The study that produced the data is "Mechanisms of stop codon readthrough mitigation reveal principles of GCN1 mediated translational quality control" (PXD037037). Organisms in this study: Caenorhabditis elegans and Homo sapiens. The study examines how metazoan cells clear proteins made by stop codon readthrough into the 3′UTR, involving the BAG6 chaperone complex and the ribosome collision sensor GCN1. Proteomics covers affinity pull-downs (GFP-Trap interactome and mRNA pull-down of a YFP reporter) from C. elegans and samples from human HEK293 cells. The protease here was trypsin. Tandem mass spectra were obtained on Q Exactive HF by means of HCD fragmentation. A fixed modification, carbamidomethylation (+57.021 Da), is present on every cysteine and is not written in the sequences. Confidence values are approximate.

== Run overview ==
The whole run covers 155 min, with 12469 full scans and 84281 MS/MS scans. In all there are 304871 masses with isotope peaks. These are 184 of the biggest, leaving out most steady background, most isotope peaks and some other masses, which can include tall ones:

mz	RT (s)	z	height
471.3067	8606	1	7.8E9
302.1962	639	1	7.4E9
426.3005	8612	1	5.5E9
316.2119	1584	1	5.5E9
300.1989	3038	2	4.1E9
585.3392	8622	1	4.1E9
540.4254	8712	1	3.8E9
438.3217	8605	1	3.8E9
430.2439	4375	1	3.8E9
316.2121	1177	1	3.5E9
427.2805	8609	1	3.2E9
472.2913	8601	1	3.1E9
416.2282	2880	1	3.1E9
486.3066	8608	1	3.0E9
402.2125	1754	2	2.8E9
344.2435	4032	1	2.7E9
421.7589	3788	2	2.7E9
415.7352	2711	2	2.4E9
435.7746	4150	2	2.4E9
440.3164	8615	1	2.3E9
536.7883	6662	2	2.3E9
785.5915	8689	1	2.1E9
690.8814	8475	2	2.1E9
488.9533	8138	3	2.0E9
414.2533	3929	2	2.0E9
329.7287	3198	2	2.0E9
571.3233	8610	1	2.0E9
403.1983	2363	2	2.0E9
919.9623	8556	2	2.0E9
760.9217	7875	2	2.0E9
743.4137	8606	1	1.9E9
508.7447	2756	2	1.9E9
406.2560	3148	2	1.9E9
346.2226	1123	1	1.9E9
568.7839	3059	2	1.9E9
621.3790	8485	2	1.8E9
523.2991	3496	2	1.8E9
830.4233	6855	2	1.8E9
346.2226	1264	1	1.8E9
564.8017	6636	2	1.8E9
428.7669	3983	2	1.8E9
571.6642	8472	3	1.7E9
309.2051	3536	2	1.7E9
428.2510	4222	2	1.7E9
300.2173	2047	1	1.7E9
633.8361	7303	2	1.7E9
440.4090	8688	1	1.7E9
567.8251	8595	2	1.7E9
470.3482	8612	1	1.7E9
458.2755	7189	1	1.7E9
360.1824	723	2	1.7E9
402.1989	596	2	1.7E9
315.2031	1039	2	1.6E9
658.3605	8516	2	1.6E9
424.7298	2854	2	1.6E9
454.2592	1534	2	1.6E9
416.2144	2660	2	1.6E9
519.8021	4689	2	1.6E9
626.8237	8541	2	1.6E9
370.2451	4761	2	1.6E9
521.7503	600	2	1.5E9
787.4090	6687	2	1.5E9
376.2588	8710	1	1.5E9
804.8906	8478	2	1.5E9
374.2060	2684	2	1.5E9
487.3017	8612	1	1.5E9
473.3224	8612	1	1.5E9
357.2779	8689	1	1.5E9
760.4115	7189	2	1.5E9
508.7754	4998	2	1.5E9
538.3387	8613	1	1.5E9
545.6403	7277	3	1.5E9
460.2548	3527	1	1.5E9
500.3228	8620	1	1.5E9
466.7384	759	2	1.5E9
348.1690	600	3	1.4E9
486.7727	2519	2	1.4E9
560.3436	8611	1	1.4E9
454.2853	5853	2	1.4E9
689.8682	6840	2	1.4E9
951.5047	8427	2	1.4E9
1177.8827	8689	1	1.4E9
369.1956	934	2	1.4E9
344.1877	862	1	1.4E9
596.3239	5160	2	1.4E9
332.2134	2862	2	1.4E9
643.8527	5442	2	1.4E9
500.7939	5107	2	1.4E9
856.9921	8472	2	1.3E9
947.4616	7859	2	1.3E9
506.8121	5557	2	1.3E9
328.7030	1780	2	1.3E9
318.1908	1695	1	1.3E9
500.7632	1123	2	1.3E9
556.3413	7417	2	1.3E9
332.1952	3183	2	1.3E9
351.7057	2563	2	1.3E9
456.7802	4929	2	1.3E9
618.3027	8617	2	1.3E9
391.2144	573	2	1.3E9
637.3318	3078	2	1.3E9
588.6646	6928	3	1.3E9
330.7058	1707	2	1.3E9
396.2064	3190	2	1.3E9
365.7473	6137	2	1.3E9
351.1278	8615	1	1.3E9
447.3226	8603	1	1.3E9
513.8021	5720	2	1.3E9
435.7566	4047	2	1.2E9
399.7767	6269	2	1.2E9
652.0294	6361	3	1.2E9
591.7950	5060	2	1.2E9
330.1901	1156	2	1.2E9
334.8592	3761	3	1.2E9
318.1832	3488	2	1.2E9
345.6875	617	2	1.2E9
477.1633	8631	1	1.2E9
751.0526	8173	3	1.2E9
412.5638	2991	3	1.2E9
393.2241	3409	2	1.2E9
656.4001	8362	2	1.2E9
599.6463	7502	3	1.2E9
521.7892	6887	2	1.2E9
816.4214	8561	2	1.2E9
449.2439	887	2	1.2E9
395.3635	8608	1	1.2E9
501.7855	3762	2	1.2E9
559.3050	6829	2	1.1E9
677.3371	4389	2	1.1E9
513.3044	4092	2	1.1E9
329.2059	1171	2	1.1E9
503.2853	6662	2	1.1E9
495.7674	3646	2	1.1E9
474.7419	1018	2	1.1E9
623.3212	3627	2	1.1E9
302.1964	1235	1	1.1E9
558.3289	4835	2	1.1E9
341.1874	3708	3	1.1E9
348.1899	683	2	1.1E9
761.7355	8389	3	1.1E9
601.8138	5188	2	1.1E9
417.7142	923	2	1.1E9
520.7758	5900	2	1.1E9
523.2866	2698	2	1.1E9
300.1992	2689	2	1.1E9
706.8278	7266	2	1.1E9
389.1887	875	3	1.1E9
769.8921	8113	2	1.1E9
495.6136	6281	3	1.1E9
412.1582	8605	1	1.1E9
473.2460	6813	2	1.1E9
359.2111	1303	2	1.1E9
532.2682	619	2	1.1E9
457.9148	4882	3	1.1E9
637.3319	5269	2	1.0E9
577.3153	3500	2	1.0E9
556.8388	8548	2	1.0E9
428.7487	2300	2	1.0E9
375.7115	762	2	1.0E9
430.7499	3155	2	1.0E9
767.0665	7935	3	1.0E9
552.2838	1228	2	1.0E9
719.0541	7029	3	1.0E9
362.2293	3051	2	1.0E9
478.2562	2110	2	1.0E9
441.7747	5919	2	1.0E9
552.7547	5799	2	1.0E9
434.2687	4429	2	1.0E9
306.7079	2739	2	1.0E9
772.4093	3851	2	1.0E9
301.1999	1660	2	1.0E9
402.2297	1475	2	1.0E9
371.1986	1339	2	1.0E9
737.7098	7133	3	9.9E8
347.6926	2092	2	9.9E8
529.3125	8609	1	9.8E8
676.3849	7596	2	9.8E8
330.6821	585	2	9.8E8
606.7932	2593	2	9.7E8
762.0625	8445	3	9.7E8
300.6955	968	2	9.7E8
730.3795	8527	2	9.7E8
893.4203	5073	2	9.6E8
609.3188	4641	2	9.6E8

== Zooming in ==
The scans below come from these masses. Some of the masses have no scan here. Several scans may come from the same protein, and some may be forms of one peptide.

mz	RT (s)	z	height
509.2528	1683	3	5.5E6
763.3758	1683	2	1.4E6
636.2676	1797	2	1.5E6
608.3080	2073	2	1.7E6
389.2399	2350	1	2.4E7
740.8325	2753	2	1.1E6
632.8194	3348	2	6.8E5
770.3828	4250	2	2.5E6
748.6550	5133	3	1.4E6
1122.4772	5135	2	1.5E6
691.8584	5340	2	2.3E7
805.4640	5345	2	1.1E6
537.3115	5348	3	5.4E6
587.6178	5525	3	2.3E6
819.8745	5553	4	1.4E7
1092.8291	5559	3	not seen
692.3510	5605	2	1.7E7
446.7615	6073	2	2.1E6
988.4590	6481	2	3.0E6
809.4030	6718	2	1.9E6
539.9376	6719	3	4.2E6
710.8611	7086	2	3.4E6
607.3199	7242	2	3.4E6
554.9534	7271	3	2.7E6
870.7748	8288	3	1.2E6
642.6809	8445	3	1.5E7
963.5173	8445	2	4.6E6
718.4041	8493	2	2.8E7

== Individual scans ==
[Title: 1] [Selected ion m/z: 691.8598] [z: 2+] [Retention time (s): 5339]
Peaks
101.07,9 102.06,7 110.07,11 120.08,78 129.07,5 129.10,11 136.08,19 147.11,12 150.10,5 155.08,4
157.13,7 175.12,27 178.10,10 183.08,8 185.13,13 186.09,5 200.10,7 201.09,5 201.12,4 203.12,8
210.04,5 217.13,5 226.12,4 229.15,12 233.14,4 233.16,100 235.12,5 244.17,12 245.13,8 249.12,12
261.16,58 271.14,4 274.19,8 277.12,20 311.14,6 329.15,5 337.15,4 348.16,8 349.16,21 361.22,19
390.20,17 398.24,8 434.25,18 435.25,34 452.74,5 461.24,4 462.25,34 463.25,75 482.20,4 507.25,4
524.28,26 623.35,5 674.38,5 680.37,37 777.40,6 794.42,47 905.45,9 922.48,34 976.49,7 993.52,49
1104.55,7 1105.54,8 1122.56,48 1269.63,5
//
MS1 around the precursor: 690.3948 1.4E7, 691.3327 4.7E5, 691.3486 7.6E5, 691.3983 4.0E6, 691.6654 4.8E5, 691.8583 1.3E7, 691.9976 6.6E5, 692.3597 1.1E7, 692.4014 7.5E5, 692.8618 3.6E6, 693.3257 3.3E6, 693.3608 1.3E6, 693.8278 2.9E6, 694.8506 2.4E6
Call: LFEAQNGVYSVR, confident
From: ER membrane protein complex subunit 10 (CELE_Y43F8C.7, Q9XWP1)
Ions assigned:
175.12,y1
274.19,y2
361.22,y3
524.28,y4
623.35,y5
680.37,y6
794.42,y7
922.48,y8
993.52,y9
1122.56,y10
1269.63,y11
261.16,b2
390.20,b3
461.24,b4
507.25,y4-NH3
777.40,y7-NH3
905.45,y8-NH3
452.74,y8-H2O²⁺
976.49,y9-NH3
1104.55,y10-H2O
1105.54,y10-NH3
233.16,a2
183.08,int. EA-H2O
200.10,int. AQ
201.09,int. EA
249.12,int. FE-CO
271.14,int. NGV
277.12,int. FE
311.14,int. EAQ-H2O
329.15,int. EAQ
348.16,int. FEA
101.07,imm. Q
102.06,imm. E
120.08,imm. F
136.08,imm. Y

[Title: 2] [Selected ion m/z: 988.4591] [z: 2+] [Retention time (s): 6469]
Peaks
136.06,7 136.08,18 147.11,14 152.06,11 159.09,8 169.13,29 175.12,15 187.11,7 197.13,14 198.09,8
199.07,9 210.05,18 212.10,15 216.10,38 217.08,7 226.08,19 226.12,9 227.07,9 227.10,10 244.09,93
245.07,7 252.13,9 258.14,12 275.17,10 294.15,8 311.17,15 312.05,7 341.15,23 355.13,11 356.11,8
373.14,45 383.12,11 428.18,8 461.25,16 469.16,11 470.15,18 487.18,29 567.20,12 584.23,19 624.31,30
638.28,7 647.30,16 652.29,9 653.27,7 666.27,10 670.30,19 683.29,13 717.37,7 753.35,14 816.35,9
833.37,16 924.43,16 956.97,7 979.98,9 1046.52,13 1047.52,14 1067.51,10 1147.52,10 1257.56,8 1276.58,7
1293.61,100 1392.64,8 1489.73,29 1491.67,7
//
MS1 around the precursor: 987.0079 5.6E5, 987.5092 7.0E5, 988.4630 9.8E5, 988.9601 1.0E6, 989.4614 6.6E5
Call: NEENPVPENSLEYWQK, confident
From: Lupus La protein (ssb-1, O01806)
Ions assigned:
147.11,y1
275.17,y2
461.25,y3
624.31,y4
753.35,y5
1067.51,y8
1293.61,y10
647.30,y10²⁺
1489.73,y12
244.09,b2
373.14,b3
487.18,b4
584.23,b5
683.29,b6
258.14,y2-NH3
1276.58,y10-NH3
226.08,b2-H2O
227.07,b2-NH3
355.13,b3-H2O
356.11,b3-NH3
469.16,b4-H2O
470.15,b4-NH3
567.20,b5-NH3
666.27,b6-NH3
216.10,a2
169.13,int. PV-CO
197.13,int. PV
212.10,int. NP
227.10,int. PE
311.17,int. NPV
341.15,int. ENP
428.18,int. PENS
670.30,int. PENSLE
136.08,imm. Y
159.09,imm. W

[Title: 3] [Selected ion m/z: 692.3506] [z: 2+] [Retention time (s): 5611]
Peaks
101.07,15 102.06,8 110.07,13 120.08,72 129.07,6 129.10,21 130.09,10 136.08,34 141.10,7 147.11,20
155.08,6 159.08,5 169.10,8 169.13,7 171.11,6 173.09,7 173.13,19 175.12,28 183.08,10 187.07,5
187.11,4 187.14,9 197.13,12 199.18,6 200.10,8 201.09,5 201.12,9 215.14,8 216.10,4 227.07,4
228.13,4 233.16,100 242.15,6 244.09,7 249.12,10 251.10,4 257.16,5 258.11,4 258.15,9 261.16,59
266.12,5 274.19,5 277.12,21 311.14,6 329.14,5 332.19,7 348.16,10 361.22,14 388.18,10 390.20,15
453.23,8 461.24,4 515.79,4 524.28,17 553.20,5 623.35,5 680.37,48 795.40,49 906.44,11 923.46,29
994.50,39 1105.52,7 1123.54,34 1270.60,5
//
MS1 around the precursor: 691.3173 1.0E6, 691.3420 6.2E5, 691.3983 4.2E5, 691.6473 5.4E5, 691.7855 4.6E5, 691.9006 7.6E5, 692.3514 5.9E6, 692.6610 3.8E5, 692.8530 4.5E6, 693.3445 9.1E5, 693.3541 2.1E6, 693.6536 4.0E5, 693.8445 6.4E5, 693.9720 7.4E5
Compared with scan 1, this peptide measures about 0.98 Da heavier. Recurring here: scan 1's b3, b4, y1, y2, y3, y4, y5 and y6. Shifted by that mass: that scan's y7 to 795.40, y8 to 923.46, y9 to 994.50, y10 to 1123.54, y11 to 1270.60.
Call: LFEAQN(+0.98)GVYSVR, confident
From: ER membrane protein complex subunit 10 (CELE_Y43F8C.7, Q9XWP1)
Ions assigned:
175.12,y1
274.19,y2
361.22,y3
524.28,y4
623.35,y5
680.37,y6
795.40,y7
923.46,y8
994.50,y9
1123.54,y10
1270.60,y11
261.16,b2
390.20,b3
461.24,b4
257.16,y2-NH3
906.44,y8-NH3
453.23,y8-H2O²⁺
1105.52,y10-H2O
233.16,a2
169.10,int. SV-H2O
173.09,int. EA-CO
183.08,int. EA-H2O
187.11,int. SV
200.10,int. AQ
201.09,int. EA
216.10,int. QN(+0.98)-CO
244.09,int. QN(+0.98)
249.12,int. FE-CO
251.10,int. YS
277.12,int. FE
311.14,int. EAQ-H2O
329.14,int. EAQ
348.16,int. FEA
101.07,imm. Q
102.06,imm. E
120.08,imm. F
136.08,imm. Y

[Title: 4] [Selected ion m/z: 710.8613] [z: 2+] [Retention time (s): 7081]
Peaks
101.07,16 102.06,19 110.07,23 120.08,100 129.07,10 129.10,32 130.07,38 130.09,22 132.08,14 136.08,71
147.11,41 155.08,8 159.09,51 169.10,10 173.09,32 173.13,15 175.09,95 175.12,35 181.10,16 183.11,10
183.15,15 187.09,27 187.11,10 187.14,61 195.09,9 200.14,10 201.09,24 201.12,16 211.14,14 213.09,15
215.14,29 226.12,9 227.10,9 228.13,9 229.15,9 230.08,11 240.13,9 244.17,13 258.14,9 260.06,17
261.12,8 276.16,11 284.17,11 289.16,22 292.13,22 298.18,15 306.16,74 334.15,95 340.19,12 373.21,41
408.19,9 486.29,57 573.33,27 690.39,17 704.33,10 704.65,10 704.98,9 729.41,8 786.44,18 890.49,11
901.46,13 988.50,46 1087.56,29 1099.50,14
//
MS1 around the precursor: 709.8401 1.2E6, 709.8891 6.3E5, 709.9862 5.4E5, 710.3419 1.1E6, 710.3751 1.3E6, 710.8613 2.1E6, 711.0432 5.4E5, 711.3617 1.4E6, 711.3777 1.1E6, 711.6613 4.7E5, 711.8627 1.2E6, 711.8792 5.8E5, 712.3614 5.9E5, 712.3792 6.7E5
Call: FWVSDGGVSPLEK, confident
From: PA14 domain-containing protein (CELE_F13B6.3, O44483)
Ions assigned:
147.11,y1
276.16,y2
486.29,y4
573.33,y5
786.44,y8
901.46,y9
988.50,y10
1087.56,y11
334.15,b2
129.10,y1-H2O
130.09,y1-NH3
258.14,y2-H2O
306.16,a2
230.08,int. DGG
298.18,int. SPL
340.19,int. PLE
102.06,imm. E
120.08,imm. F
159.09,imm. W

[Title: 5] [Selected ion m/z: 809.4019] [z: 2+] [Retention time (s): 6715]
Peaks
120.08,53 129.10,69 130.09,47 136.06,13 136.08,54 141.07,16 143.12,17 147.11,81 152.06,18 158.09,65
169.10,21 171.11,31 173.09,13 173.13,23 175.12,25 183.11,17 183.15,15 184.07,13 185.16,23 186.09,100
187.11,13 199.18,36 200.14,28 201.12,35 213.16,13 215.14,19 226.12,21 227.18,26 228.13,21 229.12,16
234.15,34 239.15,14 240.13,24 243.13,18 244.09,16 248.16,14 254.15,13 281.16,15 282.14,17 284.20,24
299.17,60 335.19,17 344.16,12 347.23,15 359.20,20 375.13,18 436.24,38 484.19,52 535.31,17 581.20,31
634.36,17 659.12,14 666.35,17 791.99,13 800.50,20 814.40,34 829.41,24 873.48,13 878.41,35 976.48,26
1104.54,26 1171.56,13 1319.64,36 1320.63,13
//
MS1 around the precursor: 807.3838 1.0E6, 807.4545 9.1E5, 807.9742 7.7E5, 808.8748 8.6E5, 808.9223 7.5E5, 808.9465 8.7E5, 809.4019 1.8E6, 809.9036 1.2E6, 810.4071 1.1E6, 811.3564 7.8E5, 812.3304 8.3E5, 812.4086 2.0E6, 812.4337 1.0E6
Call: NAISQQFYMVTSTK, confident
From: Structural maintenance of chromosomes protein 3 (smc-3, B2FDA8)
Ions assigned:
147.11,y1
248.16,y2
335.19,y3
436.24,y4
535.31,y5
666.35,y6
829.41,y7
976.48,y8
1104.54,y9
1319.64,y11
186.09,b2
299.17,b3
129.10,y1-H2O
130.09,y1-NH3
281.16,b3-H2O
282.14,b3-NH3
158.09,a2
173.13,int. IS-CO
183.11,int. IS-H2O
201.12,int. IS
344.16,int. SQQ
120.08,imm. F
136.08,imm. Y

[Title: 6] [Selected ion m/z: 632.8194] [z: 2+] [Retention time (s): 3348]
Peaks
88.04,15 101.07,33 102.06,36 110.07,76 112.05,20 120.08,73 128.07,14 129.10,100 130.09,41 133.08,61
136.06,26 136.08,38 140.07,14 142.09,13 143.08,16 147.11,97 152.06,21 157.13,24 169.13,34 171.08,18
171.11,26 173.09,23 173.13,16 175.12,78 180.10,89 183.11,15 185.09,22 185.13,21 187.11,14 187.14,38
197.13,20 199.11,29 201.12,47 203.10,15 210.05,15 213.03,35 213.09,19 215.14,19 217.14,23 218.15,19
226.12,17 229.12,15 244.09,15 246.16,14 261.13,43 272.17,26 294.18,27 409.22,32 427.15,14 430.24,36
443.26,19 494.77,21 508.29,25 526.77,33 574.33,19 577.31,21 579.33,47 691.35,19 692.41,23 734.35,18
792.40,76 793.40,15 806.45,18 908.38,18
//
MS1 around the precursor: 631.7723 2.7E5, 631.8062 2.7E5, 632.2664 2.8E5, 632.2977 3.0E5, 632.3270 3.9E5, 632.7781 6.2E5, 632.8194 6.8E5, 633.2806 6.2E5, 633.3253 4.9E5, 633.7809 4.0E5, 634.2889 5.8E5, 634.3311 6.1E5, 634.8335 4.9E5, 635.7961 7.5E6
Call: ETNNNLAVYAR, confident
From: C-type lectin domain-containing protein (clec-67, Q8ITX4)
Ions assigned:
175.12,y1
246.16,y2
409.22,y3
508.29,y4
579.33,y5
692.41,y6
806.45,y7
213.09,b2-H2O
102.06,a1
203.10,a2
136.08,imm. Y

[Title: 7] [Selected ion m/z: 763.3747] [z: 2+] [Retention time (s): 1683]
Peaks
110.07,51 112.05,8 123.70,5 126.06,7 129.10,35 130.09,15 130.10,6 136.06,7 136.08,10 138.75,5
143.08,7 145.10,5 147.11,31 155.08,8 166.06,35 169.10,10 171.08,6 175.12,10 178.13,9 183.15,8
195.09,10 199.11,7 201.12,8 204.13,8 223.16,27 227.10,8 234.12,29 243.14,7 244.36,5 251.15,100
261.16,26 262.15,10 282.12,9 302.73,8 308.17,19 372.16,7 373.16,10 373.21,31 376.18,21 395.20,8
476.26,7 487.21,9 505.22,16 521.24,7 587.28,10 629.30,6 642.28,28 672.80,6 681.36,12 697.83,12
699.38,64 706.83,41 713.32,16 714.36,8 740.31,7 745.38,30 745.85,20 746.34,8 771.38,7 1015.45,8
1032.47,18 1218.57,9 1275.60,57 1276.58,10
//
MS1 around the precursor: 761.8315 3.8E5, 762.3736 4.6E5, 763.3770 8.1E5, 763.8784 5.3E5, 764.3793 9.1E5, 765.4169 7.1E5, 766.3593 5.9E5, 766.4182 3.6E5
Call: LHGSVGYVAHEN(+0.98)GGK, confident
From: Lupus La protein (ssb-1, O01806)
Ions assigned:
147.11,y1
204.13,y2
261.16,y3
376.18,y4
505.22,y5
642.28,y6
713.32,y7
1032.47,y10
1218.57,y12
1275.60,y13
706.83,y14²⁺
251.15,b2
308.17,b3
395.20,b4
714.36,b7
129.10,y1-H2O
130.09,y1-NH3
487.21,y5-H2O
1015.45,y10-NH3
629.30,y13-H2O²⁺
697.83,y14-H2O²⁺
476.26,b5-H2O
223.16,a2
195.09,int. HG
282.12,int. HGS
110.07,imm. H
136.08,imm. Y

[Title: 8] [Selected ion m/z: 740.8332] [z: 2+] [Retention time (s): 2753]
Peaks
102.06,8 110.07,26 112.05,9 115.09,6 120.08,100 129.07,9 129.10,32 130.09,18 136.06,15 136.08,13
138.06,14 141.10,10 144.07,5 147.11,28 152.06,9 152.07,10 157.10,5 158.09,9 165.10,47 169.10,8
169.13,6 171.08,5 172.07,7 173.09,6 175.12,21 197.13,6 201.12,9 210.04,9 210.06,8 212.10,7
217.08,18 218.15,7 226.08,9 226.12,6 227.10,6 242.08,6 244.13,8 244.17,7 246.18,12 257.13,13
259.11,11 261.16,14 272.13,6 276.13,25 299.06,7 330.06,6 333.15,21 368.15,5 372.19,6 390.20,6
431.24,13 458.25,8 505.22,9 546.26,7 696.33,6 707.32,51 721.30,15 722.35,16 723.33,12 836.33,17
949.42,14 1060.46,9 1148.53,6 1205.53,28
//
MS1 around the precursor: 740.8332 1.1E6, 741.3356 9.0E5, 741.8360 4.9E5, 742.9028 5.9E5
Call: FQGAQLDSEDENK, confident
From: NFX1-type zinc finger-containing protein 1 homolog (znfx-1, E9P860)
Ions assigned:
147.11,y1
261.16,y2
390.20,y3
505.22,y4
721.30,y6
836.33,y7
949.42,y8
1148.53,y10
1205.53,y11
276.13,b2
333.15,b3
129.10,y1-H2O
130.09,y1-NH3
244.13,y2-NH3
372.19,y3-H2O
1060.46,y9-NH3
259.11,b2-NH3
257.13,int. QGA
102.06,imm. E
120.08,imm. F

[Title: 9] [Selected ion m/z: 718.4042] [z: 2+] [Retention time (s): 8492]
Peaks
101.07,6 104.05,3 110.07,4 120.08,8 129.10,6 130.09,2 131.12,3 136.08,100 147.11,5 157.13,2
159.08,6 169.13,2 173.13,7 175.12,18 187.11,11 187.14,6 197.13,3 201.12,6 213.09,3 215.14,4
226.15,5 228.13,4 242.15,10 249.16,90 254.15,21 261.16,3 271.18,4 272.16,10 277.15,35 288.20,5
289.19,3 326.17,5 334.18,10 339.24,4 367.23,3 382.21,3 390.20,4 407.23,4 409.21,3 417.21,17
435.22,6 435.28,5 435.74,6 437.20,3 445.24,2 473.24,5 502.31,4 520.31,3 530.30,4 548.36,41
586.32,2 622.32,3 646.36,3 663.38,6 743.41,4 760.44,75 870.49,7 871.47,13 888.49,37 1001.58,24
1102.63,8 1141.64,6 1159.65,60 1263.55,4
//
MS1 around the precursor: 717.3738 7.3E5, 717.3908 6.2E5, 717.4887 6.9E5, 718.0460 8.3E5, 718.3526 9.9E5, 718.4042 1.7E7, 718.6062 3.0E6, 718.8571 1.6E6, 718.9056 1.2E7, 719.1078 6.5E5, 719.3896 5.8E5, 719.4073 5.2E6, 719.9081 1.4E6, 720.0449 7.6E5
Call: YLGTIQPDLFIR, confident
From: Piwi-like protein 1 (prg-1, P90786)
Ions assigned:
175.12,y1
288.20,y2
548.36,y4
663.38,y5
760.44,y6
888.49,y7
1001.58,y8
1102.63,y9
1159.65,y10
277.15,b2
334.18,b3
271.18,y2-NH3
646.36,y5-NH3
743.41,y6-NH3
870.49,y7-H2O
871.47,y7-NH3
435.74,y7-H2O²⁺
1141.64,y10-H2O
417.21,b4-H2O
530.30,b5-H2O
249.16,a2
159.08,int. GT
187.14,int. TI-CO
197.13,int. TI-H2O
213.09,int. PD
215.14,int. TI
242.15,int. IQ
254.15,int. LGT-H2O
261.16,int. LF
272.16,int. LGT
326.17,int. PDL
473.24,int. PDLF
586.32,int. PDLFI
101.07,imm. Q
120.08,imm. F
136.08,imm. Y

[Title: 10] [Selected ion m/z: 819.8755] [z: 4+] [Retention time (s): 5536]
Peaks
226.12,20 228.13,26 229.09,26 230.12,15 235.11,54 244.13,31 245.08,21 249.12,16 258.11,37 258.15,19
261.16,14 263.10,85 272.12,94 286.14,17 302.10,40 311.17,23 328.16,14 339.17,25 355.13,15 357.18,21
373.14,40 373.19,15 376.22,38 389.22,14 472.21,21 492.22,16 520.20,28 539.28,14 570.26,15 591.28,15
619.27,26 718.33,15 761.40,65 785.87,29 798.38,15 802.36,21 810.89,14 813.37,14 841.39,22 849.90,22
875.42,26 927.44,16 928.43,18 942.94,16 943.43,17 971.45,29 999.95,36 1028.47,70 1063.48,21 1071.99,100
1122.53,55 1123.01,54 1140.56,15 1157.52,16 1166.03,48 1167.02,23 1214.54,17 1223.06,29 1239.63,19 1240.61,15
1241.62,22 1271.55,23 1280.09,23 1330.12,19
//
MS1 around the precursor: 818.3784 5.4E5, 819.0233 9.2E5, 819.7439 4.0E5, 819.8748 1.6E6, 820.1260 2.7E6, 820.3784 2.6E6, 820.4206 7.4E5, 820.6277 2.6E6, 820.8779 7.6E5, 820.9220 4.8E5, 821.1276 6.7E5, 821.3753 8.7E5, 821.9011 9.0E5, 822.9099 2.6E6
Call: FDEGAVVNNSTSGGGWQSEDRHANPFQQNK, confident
From: Galectin (lec-6, Q9N384)
Ions assigned:
261.16,y2
389.22,y3
761.40,y6
875.42,y7
1239.63,y10
785.87,y13²⁺
849.90,y14²⁺
942.94,y15²⁺
971.45,y16²⁺
999.95,y17²⁺
1028.47,y18²⁺
1071.99,y19²⁺
1122.53,y20²⁺
1166.03,y21²⁺
1223.06,y22²⁺
1280.09,y23²⁺
943.43,y26³⁺
263.10,b2
520.20,b5
619.27,b6
718.33,b7
244.13,y2-NH3
841.39,y14-NH3²⁺
1063.48,y19-NH3²⁺
1157.52,y21-NH3²⁺
1214.54,y22-NH3²⁺
1271.55,y23-NH3²⁺
928.43,b9-H2O
235.11,a2
591.28,a6
228.13,int. GAV
229.09,int. NN
245.08,int. DE
258.11,int. EGA
302.10,int. DEG
328.16,int. VNN
357.18,int. EGAV
373.14,int. DEGA
373.19,int. PFQ
Likely co-fragmented peptide: VEGLTTQLLDHEER/2 at m/z 820.42, with y4 570.26, y6 798.38, y9 1140.56, y10 1241.62

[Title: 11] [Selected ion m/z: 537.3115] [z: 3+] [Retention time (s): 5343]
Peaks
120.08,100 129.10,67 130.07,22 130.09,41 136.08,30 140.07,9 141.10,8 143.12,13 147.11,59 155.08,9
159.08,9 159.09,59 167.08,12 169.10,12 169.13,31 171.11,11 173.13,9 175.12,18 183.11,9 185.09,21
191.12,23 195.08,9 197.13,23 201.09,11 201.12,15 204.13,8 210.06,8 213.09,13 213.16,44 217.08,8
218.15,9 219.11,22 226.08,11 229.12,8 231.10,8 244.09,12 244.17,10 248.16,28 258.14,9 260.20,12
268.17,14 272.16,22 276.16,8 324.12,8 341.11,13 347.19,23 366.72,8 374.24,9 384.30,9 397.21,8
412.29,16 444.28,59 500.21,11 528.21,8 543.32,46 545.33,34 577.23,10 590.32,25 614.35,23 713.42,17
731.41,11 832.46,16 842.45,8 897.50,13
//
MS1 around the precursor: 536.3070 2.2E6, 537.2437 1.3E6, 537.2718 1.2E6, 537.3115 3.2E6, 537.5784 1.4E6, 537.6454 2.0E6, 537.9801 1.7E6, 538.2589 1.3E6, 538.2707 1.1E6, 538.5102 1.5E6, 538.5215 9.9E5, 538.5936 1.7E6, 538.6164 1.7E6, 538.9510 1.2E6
Call: KLGIPGTTEVAPVAEK, confident
From: Phosphate carrier protein, mitochondrial (CELE_T05F1.8, Q9XUR1)
Ions assigned:
147.11,y1
276.16,y2
347.19,y3
543.32,y5
272.16,y5²⁺
614.35,y6
713.42,y7
412.29,b4
897.50,b9
129.10,y1-H2O
130.09,y1-NH3
258.14,y2-H2O
141.10,b3-H2O²⁺
384.30,a4
268.17,int. GIP
397.21,int. EVAP

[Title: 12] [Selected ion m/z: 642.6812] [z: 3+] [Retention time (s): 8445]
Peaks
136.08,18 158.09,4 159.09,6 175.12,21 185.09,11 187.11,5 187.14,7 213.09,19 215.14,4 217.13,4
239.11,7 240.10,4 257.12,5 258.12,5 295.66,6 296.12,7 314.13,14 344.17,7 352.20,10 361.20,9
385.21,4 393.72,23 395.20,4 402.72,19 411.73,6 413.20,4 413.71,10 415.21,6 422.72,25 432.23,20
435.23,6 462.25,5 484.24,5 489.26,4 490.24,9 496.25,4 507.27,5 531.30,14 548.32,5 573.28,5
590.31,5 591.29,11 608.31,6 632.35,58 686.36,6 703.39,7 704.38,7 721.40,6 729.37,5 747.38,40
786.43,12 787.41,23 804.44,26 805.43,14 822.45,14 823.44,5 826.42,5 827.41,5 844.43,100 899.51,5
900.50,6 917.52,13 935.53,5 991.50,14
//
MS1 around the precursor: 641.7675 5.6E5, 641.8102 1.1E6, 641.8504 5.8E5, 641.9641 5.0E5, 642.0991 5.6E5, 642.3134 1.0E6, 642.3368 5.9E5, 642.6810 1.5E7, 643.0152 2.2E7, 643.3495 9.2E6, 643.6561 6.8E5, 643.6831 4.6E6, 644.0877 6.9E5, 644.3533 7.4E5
Call: QQLHTLTIFPDTVAWR, confident
From: ER membrane protein complex subunit 10 (CELE_Y43F8C.7, Q9XWP1)
Ions assigned:
175.12,y1
361.20,y2
432.23,y3
531.30,y4
632.35,y5
747.38,y6
844.43,y7
422.72,y7²⁺
991.50,y8
496.25,y8²⁺
257.12,b2
507.27,b4
608.31,b5
721.40,b6
822.45,b7
411.73,b7²⁺
935.53,b8
158.09,y1-NH3
344.17,y2-NH3
415.21,y3-NH3
729.37,y6-H2O
826.42,y7-H2O
827.41,y7-NH3
413.71,y7-H2O²⁺
239.11,b2-H2O
240.10,b2-NH3
352.20,b3-H2O
489.26,b4-H2O
490.24,b4-NH3
590.31,b5-H2O
591.29,b5-NH3
295.66,b5-H2O²⁺
703.39,b6-H2O
704.38,b6-NH3
804.44,b7-H2O
805.43,b7-NH3
402.72,b7-H2O²⁺
917.52,b8-H2O
185.09,int. PD-CO
187.14,int. TL-CO
213.09,int. PD
215.14,int. TL
258.12,int. AW
296.12,int. PDT-H2O
314.13,int. PDT
413.20,int. PDTV
484.24,int. PDTVA
159.09,imm. W

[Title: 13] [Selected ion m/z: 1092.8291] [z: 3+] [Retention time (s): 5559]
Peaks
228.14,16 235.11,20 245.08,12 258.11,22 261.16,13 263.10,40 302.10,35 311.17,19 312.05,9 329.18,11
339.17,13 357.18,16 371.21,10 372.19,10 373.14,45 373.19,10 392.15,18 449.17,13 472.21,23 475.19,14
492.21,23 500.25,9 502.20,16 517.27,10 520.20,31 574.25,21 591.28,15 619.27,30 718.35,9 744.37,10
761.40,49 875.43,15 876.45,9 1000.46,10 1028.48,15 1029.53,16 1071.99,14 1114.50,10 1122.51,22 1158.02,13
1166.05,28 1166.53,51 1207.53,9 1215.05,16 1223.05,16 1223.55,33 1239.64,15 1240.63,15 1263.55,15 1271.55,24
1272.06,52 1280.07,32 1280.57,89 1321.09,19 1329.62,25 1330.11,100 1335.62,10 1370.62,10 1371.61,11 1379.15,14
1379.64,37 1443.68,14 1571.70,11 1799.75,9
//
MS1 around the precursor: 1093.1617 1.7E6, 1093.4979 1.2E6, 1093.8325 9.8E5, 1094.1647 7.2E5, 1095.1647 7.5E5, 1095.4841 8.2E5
The same neutral mass as scan 10, in a different charge state and at about the same time. Recurring here: scan 10's y7, y10, y18²⁺, y19²⁺, y20²⁺, y21²⁺, y22²⁺ and y23²⁺.
Call: FDEGAVVNNSTSGGGWQSEDRHANPFQQNK, confident
From: Galectin (lec-6, Q9N384)
Ions assigned:
261.16,y2
517.27,y4
761.40,y6
875.43,y7
1239.64,y10
1028.48,y18²⁺
1071.99,y19²⁺
1122.51,y20²⁺
1166.05,y21²⁺
1223.05,y22²⁺
1280.07,y23²⁺
1329.62,y24²⁺
1379.15,y25²⁺
263.10,b2
392.15,b3
449.17,b4
520.20,b5
619.27,b6
718.35,b7
371.21,y3-H2O
372.19,y3-NH3
500.25,y4-NH3
744.37,y6-NH3
1271.55,y23-NH3²⁺
1321.09,y24-NH3²⁺
1370.62,y25-NH3²⁺
502.20,b5-H2O
1371.61,b26-H2O²⁺
235.11,a2
492.21,a5
591.28,a6
228.14,int. GAV
258.11,int. EGA
302.10,int. DEG
357.18,int. EGAV
373.14,int. DEGA
373.19,int. PFQ
1223.55,y22²⁺ iso1
1272.06,y23-NH3²⁺ iso1
1280.57,y23²⁺ iso1

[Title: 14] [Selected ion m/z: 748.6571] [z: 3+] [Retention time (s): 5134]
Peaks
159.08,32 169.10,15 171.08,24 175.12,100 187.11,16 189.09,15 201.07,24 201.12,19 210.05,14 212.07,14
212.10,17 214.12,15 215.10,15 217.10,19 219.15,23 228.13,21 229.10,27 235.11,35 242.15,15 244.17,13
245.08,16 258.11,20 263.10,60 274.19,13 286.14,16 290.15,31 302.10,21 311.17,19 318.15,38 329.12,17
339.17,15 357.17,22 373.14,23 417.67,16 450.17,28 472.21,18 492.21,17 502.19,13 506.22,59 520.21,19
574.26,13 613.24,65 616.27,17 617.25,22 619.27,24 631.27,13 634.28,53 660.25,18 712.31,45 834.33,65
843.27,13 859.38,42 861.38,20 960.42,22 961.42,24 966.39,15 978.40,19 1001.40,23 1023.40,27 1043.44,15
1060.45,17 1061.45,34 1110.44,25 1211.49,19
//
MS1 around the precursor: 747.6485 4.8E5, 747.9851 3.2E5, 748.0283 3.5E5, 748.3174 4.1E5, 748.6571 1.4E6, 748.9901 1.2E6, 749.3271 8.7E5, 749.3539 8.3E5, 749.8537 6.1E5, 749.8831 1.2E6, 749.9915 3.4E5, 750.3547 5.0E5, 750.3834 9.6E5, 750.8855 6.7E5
Relative to scan 13, this peptide measures about 1032.52 Da lighter. Shared peaks include scan 13's b2, b5 and b6.
Call: FDEGAVVNNSTSGGGW(+31.99)QSEDR, fairly confident
From: Galectin (lec-6, Q9N384)
Ions assigned:
175.12,y1
290.15,y2
506.22,y4
634.28,y5
966.39,y8
1023.40,y9
1110.44,y10
1211.49,y11
263.10,b2
520.21,b5
619.27,b6
616.27,y5-H2O
617.25,y5-NH3
834.33,y6-H2O
417.67,y6-H2O²⁺
502.19,b5-H2O
235.11,a2
492.21,a5
228.13,int. GAV
258.11,int. EGA
302.10,int. DEG
357.17,int. EGAV
373.14,int. DEGA

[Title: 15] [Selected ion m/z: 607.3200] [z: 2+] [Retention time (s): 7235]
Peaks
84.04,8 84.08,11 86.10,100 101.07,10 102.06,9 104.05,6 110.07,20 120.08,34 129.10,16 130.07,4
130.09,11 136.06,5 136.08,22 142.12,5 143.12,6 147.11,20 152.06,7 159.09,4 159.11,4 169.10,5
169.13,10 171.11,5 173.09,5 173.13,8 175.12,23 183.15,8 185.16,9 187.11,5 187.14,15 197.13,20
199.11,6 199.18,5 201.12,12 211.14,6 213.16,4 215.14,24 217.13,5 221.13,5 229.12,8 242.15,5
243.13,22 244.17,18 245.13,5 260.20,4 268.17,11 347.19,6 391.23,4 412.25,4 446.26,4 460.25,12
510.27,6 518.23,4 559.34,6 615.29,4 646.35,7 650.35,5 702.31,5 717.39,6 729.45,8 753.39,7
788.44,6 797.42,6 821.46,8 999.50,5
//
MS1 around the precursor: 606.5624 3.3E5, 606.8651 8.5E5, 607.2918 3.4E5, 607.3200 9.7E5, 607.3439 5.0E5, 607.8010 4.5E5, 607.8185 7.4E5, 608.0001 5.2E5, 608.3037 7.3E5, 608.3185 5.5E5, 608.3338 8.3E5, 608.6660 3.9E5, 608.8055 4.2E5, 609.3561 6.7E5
Call: ITAMFSATFPK, confident
From: ATP-dependent RNA helicase laf-1 (laf-1, D0PV95)
Ions assigned:
147.11,y1
244.17,y2
391.23,y3
650.35,y6
797.42,y7
999.50,y9
215.14,b2
129.10,y1-H2O
130.09,y1-NH3
197.13,b2-H2O
268.17,b3-H2O
187.14,a2
173.09,int. TA
217.13,int. FP-CO
245.13,int. FP
84.08,imm. K-NH3
86.10,imm. L/I
104.05,imm. M
120.08,imm. F
Likely co-fragmented peptide: SITAHPTLPLAASVGIDR/3 at m/z 607.01, with y1 175.12, b2 201.12, y4 460.25, b5 510.27, y7 717.39, b8 821.46

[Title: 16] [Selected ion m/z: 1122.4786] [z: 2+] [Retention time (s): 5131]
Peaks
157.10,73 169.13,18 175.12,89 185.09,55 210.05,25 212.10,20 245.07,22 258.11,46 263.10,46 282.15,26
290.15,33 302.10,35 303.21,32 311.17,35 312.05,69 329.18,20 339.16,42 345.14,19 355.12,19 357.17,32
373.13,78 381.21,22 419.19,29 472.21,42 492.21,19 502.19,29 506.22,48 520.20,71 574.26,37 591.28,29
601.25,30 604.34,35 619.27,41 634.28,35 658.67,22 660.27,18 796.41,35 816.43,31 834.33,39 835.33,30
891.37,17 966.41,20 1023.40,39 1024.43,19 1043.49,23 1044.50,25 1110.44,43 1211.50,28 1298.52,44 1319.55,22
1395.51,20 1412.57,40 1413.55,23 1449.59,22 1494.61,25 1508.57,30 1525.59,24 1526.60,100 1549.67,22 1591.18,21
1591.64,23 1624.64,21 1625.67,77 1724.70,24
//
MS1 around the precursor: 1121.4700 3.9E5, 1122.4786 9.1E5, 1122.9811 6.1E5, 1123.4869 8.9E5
Same neutral mass as scan 14, at another charge and at about the same time. Shared peaks include scan 14's y1, y2, y4, y5, y8, y9, y10 and y11.
Call: FDEGAVVNNSTSGGGW(+31.99)QSEDR, fairly confident
From: Galectin (lec-6, Q9N384)
Ions assigned:
175.12,y1
290.15,y2
419.19,y3
506.22,y4
634.28,y5
966.41,y8
1023.40,y9
1110.44,y10
1211.50,y11
1298.52,y12
1412.57,y13
1526.60,y14
1625.67,y15
263.10,b2
520.20,b5
619.27,b6
834.33,y6-H2O
835.33,y6-NH3
891.37,y7-H2O
1508.57,y14-H2O
502.19,b5-H2O
601.25,b6-H2O
492.21,a5
591.28,a6
245.07,int. DE
258.11,int. EGA
302.10,int. DEG
345.14,int. QSE
357.17,int. EGAV
373.13,int. DEGA

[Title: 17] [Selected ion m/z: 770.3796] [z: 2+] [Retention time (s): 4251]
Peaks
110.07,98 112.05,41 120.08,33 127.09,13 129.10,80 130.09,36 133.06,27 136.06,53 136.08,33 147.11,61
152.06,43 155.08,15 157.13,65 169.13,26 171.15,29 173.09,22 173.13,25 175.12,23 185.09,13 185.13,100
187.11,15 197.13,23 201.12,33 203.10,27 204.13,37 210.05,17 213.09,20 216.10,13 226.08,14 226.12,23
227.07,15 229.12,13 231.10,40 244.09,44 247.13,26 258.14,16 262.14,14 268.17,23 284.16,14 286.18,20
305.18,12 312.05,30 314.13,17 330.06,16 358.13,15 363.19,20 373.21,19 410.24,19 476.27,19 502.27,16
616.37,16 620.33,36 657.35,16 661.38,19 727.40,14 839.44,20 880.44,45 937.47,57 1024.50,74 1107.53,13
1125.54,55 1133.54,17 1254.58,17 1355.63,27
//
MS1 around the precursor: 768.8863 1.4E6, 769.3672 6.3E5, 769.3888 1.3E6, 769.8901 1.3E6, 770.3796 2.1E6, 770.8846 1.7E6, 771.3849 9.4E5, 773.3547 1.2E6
Call: IATETSGPYGSLTDK, confident
From: DyNactin Complex component (dnc-3, Q965K5)
Ions assigned:
147.11,y1
262.14,y2
363.19,y3
476.27,y4
620.33,y6
880.44,y8
937.47,y9
1024.50,y10
1125.54,y11
1254.58,y12
1355.63,y13
185.13,b2
286.18,b3
129.10,y1-H2O
130.09,y1-NH3
1107.53,y11-H2O
268.17,b3-H2O
157.13,a2
258.14,int. GSL
136.08,imm. Y

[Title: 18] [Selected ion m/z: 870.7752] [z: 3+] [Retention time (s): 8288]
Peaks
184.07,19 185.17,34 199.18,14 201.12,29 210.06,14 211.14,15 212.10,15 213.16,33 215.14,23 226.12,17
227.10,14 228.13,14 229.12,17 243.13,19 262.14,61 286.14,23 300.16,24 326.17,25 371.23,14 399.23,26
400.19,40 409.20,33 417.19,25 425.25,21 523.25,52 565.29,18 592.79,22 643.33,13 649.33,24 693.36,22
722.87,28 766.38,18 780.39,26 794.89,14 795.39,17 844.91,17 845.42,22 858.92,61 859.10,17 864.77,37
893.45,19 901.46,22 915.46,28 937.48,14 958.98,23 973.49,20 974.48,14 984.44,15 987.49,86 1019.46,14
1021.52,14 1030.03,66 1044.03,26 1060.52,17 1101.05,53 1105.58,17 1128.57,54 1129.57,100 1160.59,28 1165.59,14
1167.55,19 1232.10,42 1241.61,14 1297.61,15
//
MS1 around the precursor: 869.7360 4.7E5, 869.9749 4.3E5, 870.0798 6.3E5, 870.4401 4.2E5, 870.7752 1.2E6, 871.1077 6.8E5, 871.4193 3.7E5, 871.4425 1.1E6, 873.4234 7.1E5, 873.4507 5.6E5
Call: GARDERIEQELFSGQLSGINFDK selected as M+1, confident
From: ATP-dependent RNA helicase laf-1 (laf-1, D0PV95)
Ions assigned:
262.14,y2
409.20,y3
523.25,y4
693.36,y6
780.39,y7
1021.52,y9
1165.59,y11
1105.58,y19²⁺
400.19,b4
592.79,b10²⁺
649.33,b11²⁺
722.87,b12²⁺
766.38,b13²⁺
794.89,b14²⁺
858.92,b15²⁺
915.46,b16²⁺
958.98,b17²⁺
987.49,b18²⁺
1044.03,b19²⁺
1101.05,b20²⁺
1232.10,b22²⁺
1060.52,y10-H2O
1167.55,b10-NH3
864.77,p-NH3³⁺
201.12,int. LS
215.14,int. IE-CO
228.13,int. IN
243.13,int. IE
371.23,int. LSGI
795.39,b14²⁺ iso1

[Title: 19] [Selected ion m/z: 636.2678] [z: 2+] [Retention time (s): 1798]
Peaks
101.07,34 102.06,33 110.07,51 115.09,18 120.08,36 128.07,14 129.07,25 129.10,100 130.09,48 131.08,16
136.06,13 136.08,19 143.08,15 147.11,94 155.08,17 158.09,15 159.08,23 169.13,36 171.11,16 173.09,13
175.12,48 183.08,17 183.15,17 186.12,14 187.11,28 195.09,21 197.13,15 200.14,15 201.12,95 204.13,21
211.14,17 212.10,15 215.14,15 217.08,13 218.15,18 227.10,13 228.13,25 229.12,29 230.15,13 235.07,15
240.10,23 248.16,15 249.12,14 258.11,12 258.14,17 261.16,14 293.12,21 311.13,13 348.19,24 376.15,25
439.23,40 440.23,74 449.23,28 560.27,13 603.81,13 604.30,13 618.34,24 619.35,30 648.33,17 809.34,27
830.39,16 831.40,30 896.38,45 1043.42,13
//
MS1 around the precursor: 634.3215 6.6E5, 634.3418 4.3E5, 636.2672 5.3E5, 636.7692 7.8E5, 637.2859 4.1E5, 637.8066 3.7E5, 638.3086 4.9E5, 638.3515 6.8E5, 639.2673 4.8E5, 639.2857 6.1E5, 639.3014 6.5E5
Call: DLM(+15.99)SCAQ(+0.98)TGSGK, fairly confident
From: ATP-dependent RNA helicase laf-1 (laf-1, D0PV95)
Ions assigned:
147.11,y1
204.13,y2
348.19,y4
449.23,y5
809.34,y8
896.38,y9
1043.42,y10
229.12,b2
376.15,b3
129.10,y1-H2O
130.09,y1-NH3
186.12,y2-H2O
187.11,y2-NH3
560.27,y6-H2O
201.12,a2

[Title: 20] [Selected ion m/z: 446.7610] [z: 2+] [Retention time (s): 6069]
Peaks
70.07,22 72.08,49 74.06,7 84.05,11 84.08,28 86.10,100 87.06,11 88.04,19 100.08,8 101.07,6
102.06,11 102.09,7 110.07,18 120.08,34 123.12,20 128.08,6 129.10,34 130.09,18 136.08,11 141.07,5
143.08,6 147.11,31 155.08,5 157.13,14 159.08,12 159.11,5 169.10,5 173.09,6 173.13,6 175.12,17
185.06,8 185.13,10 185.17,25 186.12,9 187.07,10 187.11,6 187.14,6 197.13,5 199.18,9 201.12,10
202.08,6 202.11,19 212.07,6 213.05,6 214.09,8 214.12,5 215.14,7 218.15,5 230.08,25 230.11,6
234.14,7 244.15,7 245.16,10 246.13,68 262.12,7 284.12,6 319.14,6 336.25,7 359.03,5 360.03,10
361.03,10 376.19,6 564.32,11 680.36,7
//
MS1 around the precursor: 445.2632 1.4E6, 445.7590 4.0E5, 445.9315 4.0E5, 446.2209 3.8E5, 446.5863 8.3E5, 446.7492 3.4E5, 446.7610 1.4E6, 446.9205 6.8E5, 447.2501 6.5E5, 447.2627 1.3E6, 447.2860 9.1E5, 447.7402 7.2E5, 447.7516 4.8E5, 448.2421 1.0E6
Call: VLFDLASK, fairly confident
From: C-type lectin domain-containing protein (clec-67, Q8ITX4)
Ions assigned:
147.11,y1
234.14,y2
680.36,y6
129.10,y1-H2O
130.09,y1-NH3
201.12,y4-NH3²⁺
185.17,a2
376.19,int. LFD
72.08,imm. V
84.08,imm. K-NH3
86.10,imm. L/I
88.04,imm. D
120.08,imm. F

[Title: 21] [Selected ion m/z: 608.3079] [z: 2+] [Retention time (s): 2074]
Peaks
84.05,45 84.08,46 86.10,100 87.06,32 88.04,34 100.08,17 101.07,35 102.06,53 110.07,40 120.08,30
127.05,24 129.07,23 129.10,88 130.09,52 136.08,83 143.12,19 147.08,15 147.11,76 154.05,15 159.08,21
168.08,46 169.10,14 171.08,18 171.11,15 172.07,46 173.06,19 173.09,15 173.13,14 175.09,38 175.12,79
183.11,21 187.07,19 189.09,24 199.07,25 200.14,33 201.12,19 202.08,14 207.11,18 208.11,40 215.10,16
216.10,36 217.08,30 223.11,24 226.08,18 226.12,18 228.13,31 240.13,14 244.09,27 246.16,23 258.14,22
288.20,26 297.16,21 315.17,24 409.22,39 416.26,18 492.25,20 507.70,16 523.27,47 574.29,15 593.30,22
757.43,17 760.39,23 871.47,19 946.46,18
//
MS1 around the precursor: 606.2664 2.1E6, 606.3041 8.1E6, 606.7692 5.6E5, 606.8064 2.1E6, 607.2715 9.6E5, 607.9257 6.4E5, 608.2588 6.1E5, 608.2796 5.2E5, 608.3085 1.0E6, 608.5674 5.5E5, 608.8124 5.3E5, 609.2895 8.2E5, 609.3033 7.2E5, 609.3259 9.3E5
Call: SEQNNNIQLR, confident
From: Golgin-45 (CELE_R12B2.2, Q21954)
Ions assigned:
175.12,y1
288.20,y2
416.26,y3
757.43,y6
871.47,y7
217.08,b2
199.07,b2-H2O
189.09,a2
84.05,imm. E-H2O
86.10,imm. L/I
87.06,imm. N
101.07,imm. Q
102.06,imm. E

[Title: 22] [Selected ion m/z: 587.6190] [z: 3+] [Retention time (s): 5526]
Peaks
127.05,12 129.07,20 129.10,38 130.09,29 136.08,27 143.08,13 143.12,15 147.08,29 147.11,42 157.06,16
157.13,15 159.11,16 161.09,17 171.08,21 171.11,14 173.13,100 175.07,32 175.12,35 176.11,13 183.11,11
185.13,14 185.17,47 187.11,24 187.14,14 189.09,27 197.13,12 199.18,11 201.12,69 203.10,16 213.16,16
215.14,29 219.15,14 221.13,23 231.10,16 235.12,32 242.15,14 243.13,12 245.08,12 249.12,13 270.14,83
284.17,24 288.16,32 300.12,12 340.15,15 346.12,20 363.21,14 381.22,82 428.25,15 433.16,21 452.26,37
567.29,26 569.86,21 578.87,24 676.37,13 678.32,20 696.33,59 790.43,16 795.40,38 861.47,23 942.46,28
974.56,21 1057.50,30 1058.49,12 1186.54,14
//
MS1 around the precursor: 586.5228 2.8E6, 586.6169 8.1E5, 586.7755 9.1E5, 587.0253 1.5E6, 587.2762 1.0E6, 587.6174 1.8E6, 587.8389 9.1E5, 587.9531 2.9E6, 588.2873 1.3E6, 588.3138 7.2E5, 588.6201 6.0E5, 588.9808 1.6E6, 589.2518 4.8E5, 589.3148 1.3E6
Call: SSIVSTEDFVEDAPHK, confident
From: NFX1-type zinc finger-containing protein 1 homolog (znfx-1, E9P860)
Ions assigned:
147.11,y1
284.17,y2
381.22,y3
452.26,y4
567.29,y5
696.33,y6
795.40,y7
942.46,y8
1057.50,y9
1186.54,y10
175.07,b2
288.16,b3
129.10,y1-H2O
130.09,y1-NH3
363.21,y3-H2O
678.32,y6-H2O
157.06,b2-H2O
270.14,b3-H2O
147.08,a2
346.12,int. TED
433.16,int. STED

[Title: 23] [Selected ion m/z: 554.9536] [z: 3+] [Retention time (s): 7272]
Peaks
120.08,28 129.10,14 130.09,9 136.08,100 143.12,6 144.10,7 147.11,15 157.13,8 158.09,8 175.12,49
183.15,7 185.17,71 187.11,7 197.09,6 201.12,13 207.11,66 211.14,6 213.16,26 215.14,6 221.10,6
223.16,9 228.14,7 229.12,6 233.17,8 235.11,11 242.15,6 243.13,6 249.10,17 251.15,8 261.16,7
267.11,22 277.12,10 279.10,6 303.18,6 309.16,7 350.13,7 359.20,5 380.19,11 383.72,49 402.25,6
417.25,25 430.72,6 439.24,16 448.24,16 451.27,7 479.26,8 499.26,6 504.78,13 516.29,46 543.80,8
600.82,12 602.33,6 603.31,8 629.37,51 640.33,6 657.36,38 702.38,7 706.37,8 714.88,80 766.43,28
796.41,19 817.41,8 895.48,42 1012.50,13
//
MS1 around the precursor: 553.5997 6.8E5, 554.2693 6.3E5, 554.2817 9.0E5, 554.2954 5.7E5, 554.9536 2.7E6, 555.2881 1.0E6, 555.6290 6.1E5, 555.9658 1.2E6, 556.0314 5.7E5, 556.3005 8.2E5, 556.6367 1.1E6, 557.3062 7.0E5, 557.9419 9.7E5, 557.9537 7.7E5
Call: AYDLNLRDVADLER, confident
From: BAG family molecular chaperone regulator 1 (bag-1, O44739)
Ions assigned:
175.12,y1
417.25,y3
603.31,y5
702.38,y6
817.41,y7
543.80,y9²⁺
600.82,y10²⁺
657.36,y11²⁺
714.88,y12²⁺
796.41,y13²⁺
235.11,b2
350.13,b3
158.09,y1-NH3
706.37,y12-NH3²⁺
207.11,a2
499.26,int. NLRD
136.08,imm. Y

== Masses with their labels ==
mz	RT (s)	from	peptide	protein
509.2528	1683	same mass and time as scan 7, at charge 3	LHGSVGYVAHEN(+0.98)GGK	ssb-1
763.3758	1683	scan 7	LHGSVGYVAHEN(+0.98)GGK	ssb-1
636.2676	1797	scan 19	DLM(+15.99)SCAQ(+0.98)TGSGK	laf-1
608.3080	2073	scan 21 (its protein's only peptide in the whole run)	SEQNNNIQLR	Golgin-45 (Q21954) (rests on one peptide)
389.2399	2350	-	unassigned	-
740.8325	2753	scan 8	FQGAQLDSEDENK	znfx-1
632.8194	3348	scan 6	ETNNNLAVYAR	clec-67
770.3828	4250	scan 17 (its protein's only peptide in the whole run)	IATETSGPYGSLTDK	dnc-3 (rests on one peptide)
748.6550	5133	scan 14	FDEGAVVNNSTSGGGW(+31.99)QSEDR	lec-6
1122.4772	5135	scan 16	FDEGAVVNNSTSGGGW(+31.99)QSEDR	lec-6
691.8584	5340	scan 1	LFEAQNGVYSVR	ER membrane protein complex subunit 10 (Q9XWP1)
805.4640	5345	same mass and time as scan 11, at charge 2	KLGIPGTTEVAPVAEK	Phosphate carrier protein, mitochondrial (Q9XUR1)
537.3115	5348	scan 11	KLGIPGTTEVAPVAEK	Phosphate carrier protein, mitochondrial (Q9XUR1)
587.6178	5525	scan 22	SSIVSTEDFVEDAPHK	znfx-1
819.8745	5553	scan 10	FDEGAVVNNSTSGGGWQSEDRHANPFQQNK	lec-6
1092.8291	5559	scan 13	FDEGAVVNNSTSGGGWQSEDRHANPFQQNK	lec-6
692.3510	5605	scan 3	LFEAQN(+0.98)GVYSVR	ER membrane protein complex subunit 10 (Q9XWP1)
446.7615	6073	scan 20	VLFDLASK	clec-67
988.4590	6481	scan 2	NEENPVPENSLEYWQK	ssb-1
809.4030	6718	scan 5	NAISQQFYMVTSTK	smc-3
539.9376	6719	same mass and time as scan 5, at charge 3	NAISQQFYMVTSTK	smc-3
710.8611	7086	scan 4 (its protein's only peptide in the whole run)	FWVSDGGVSPLEK	PA14 domain-containing protein (O44483) (rests on one peptide)
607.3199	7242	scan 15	ITAMFSATFPK	laf-1
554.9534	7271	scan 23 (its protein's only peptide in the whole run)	AYDLNLRDVADLER	bag-1 (rests on one peptide)
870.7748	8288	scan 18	GARDERIEQELFSGQLSGINFDK selected as M+1	laf-1
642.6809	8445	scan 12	QQLHTLTIFPDTVAWR	ER membrane protein complex subunit 10 (Q9XWP1)
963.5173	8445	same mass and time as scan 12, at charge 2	QQLHTLTIFPDTVAWR	ER membrane protein complex subunit 10 (Q9XWP1)
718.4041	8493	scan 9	YLGTIQPDLFIR	prg-1

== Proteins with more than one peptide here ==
- Scans 1, 3 and 12: 2 peptides of ER membrane protein complex subunit 10 (CELE_Y43F8C.7, Q9XWP1). These scans cover residues 68-79 and 117-132 of its 236 residues.
- Scans 2 and 7: 2 peptides of Lupus La protein (ssb-1, O01806). These scans cover residues 91-106 and 253-267 of its 396 residues.
- Scans 6 and 20: 2 peptides of C-type lectin domain-containing protein (clec-67, Q8ITX4). These scans cover residues 66-76 and 313-320 of its 467 residues.
- Scans 8 and 22: 2 peptides of NFX1-type zinc finger-containing protein 1 homolog (znfx-1, E9P860). These scans cover residues 199-214 and 1257-1269 of its 2443 residues.
- Scans 10, 13, 14 and 16: 2 peptides of Galectin (lec-6, Q9N384). These scans cover residues 65-94 of its 146 residues.
- Scans 15, 18 and 19: 3 peptides of ATP-dependent RNA helicase laf-1 (laf-1, D0PV95). These scans cover residues 191-213, 270-281 and 427-437 of its 708 residues.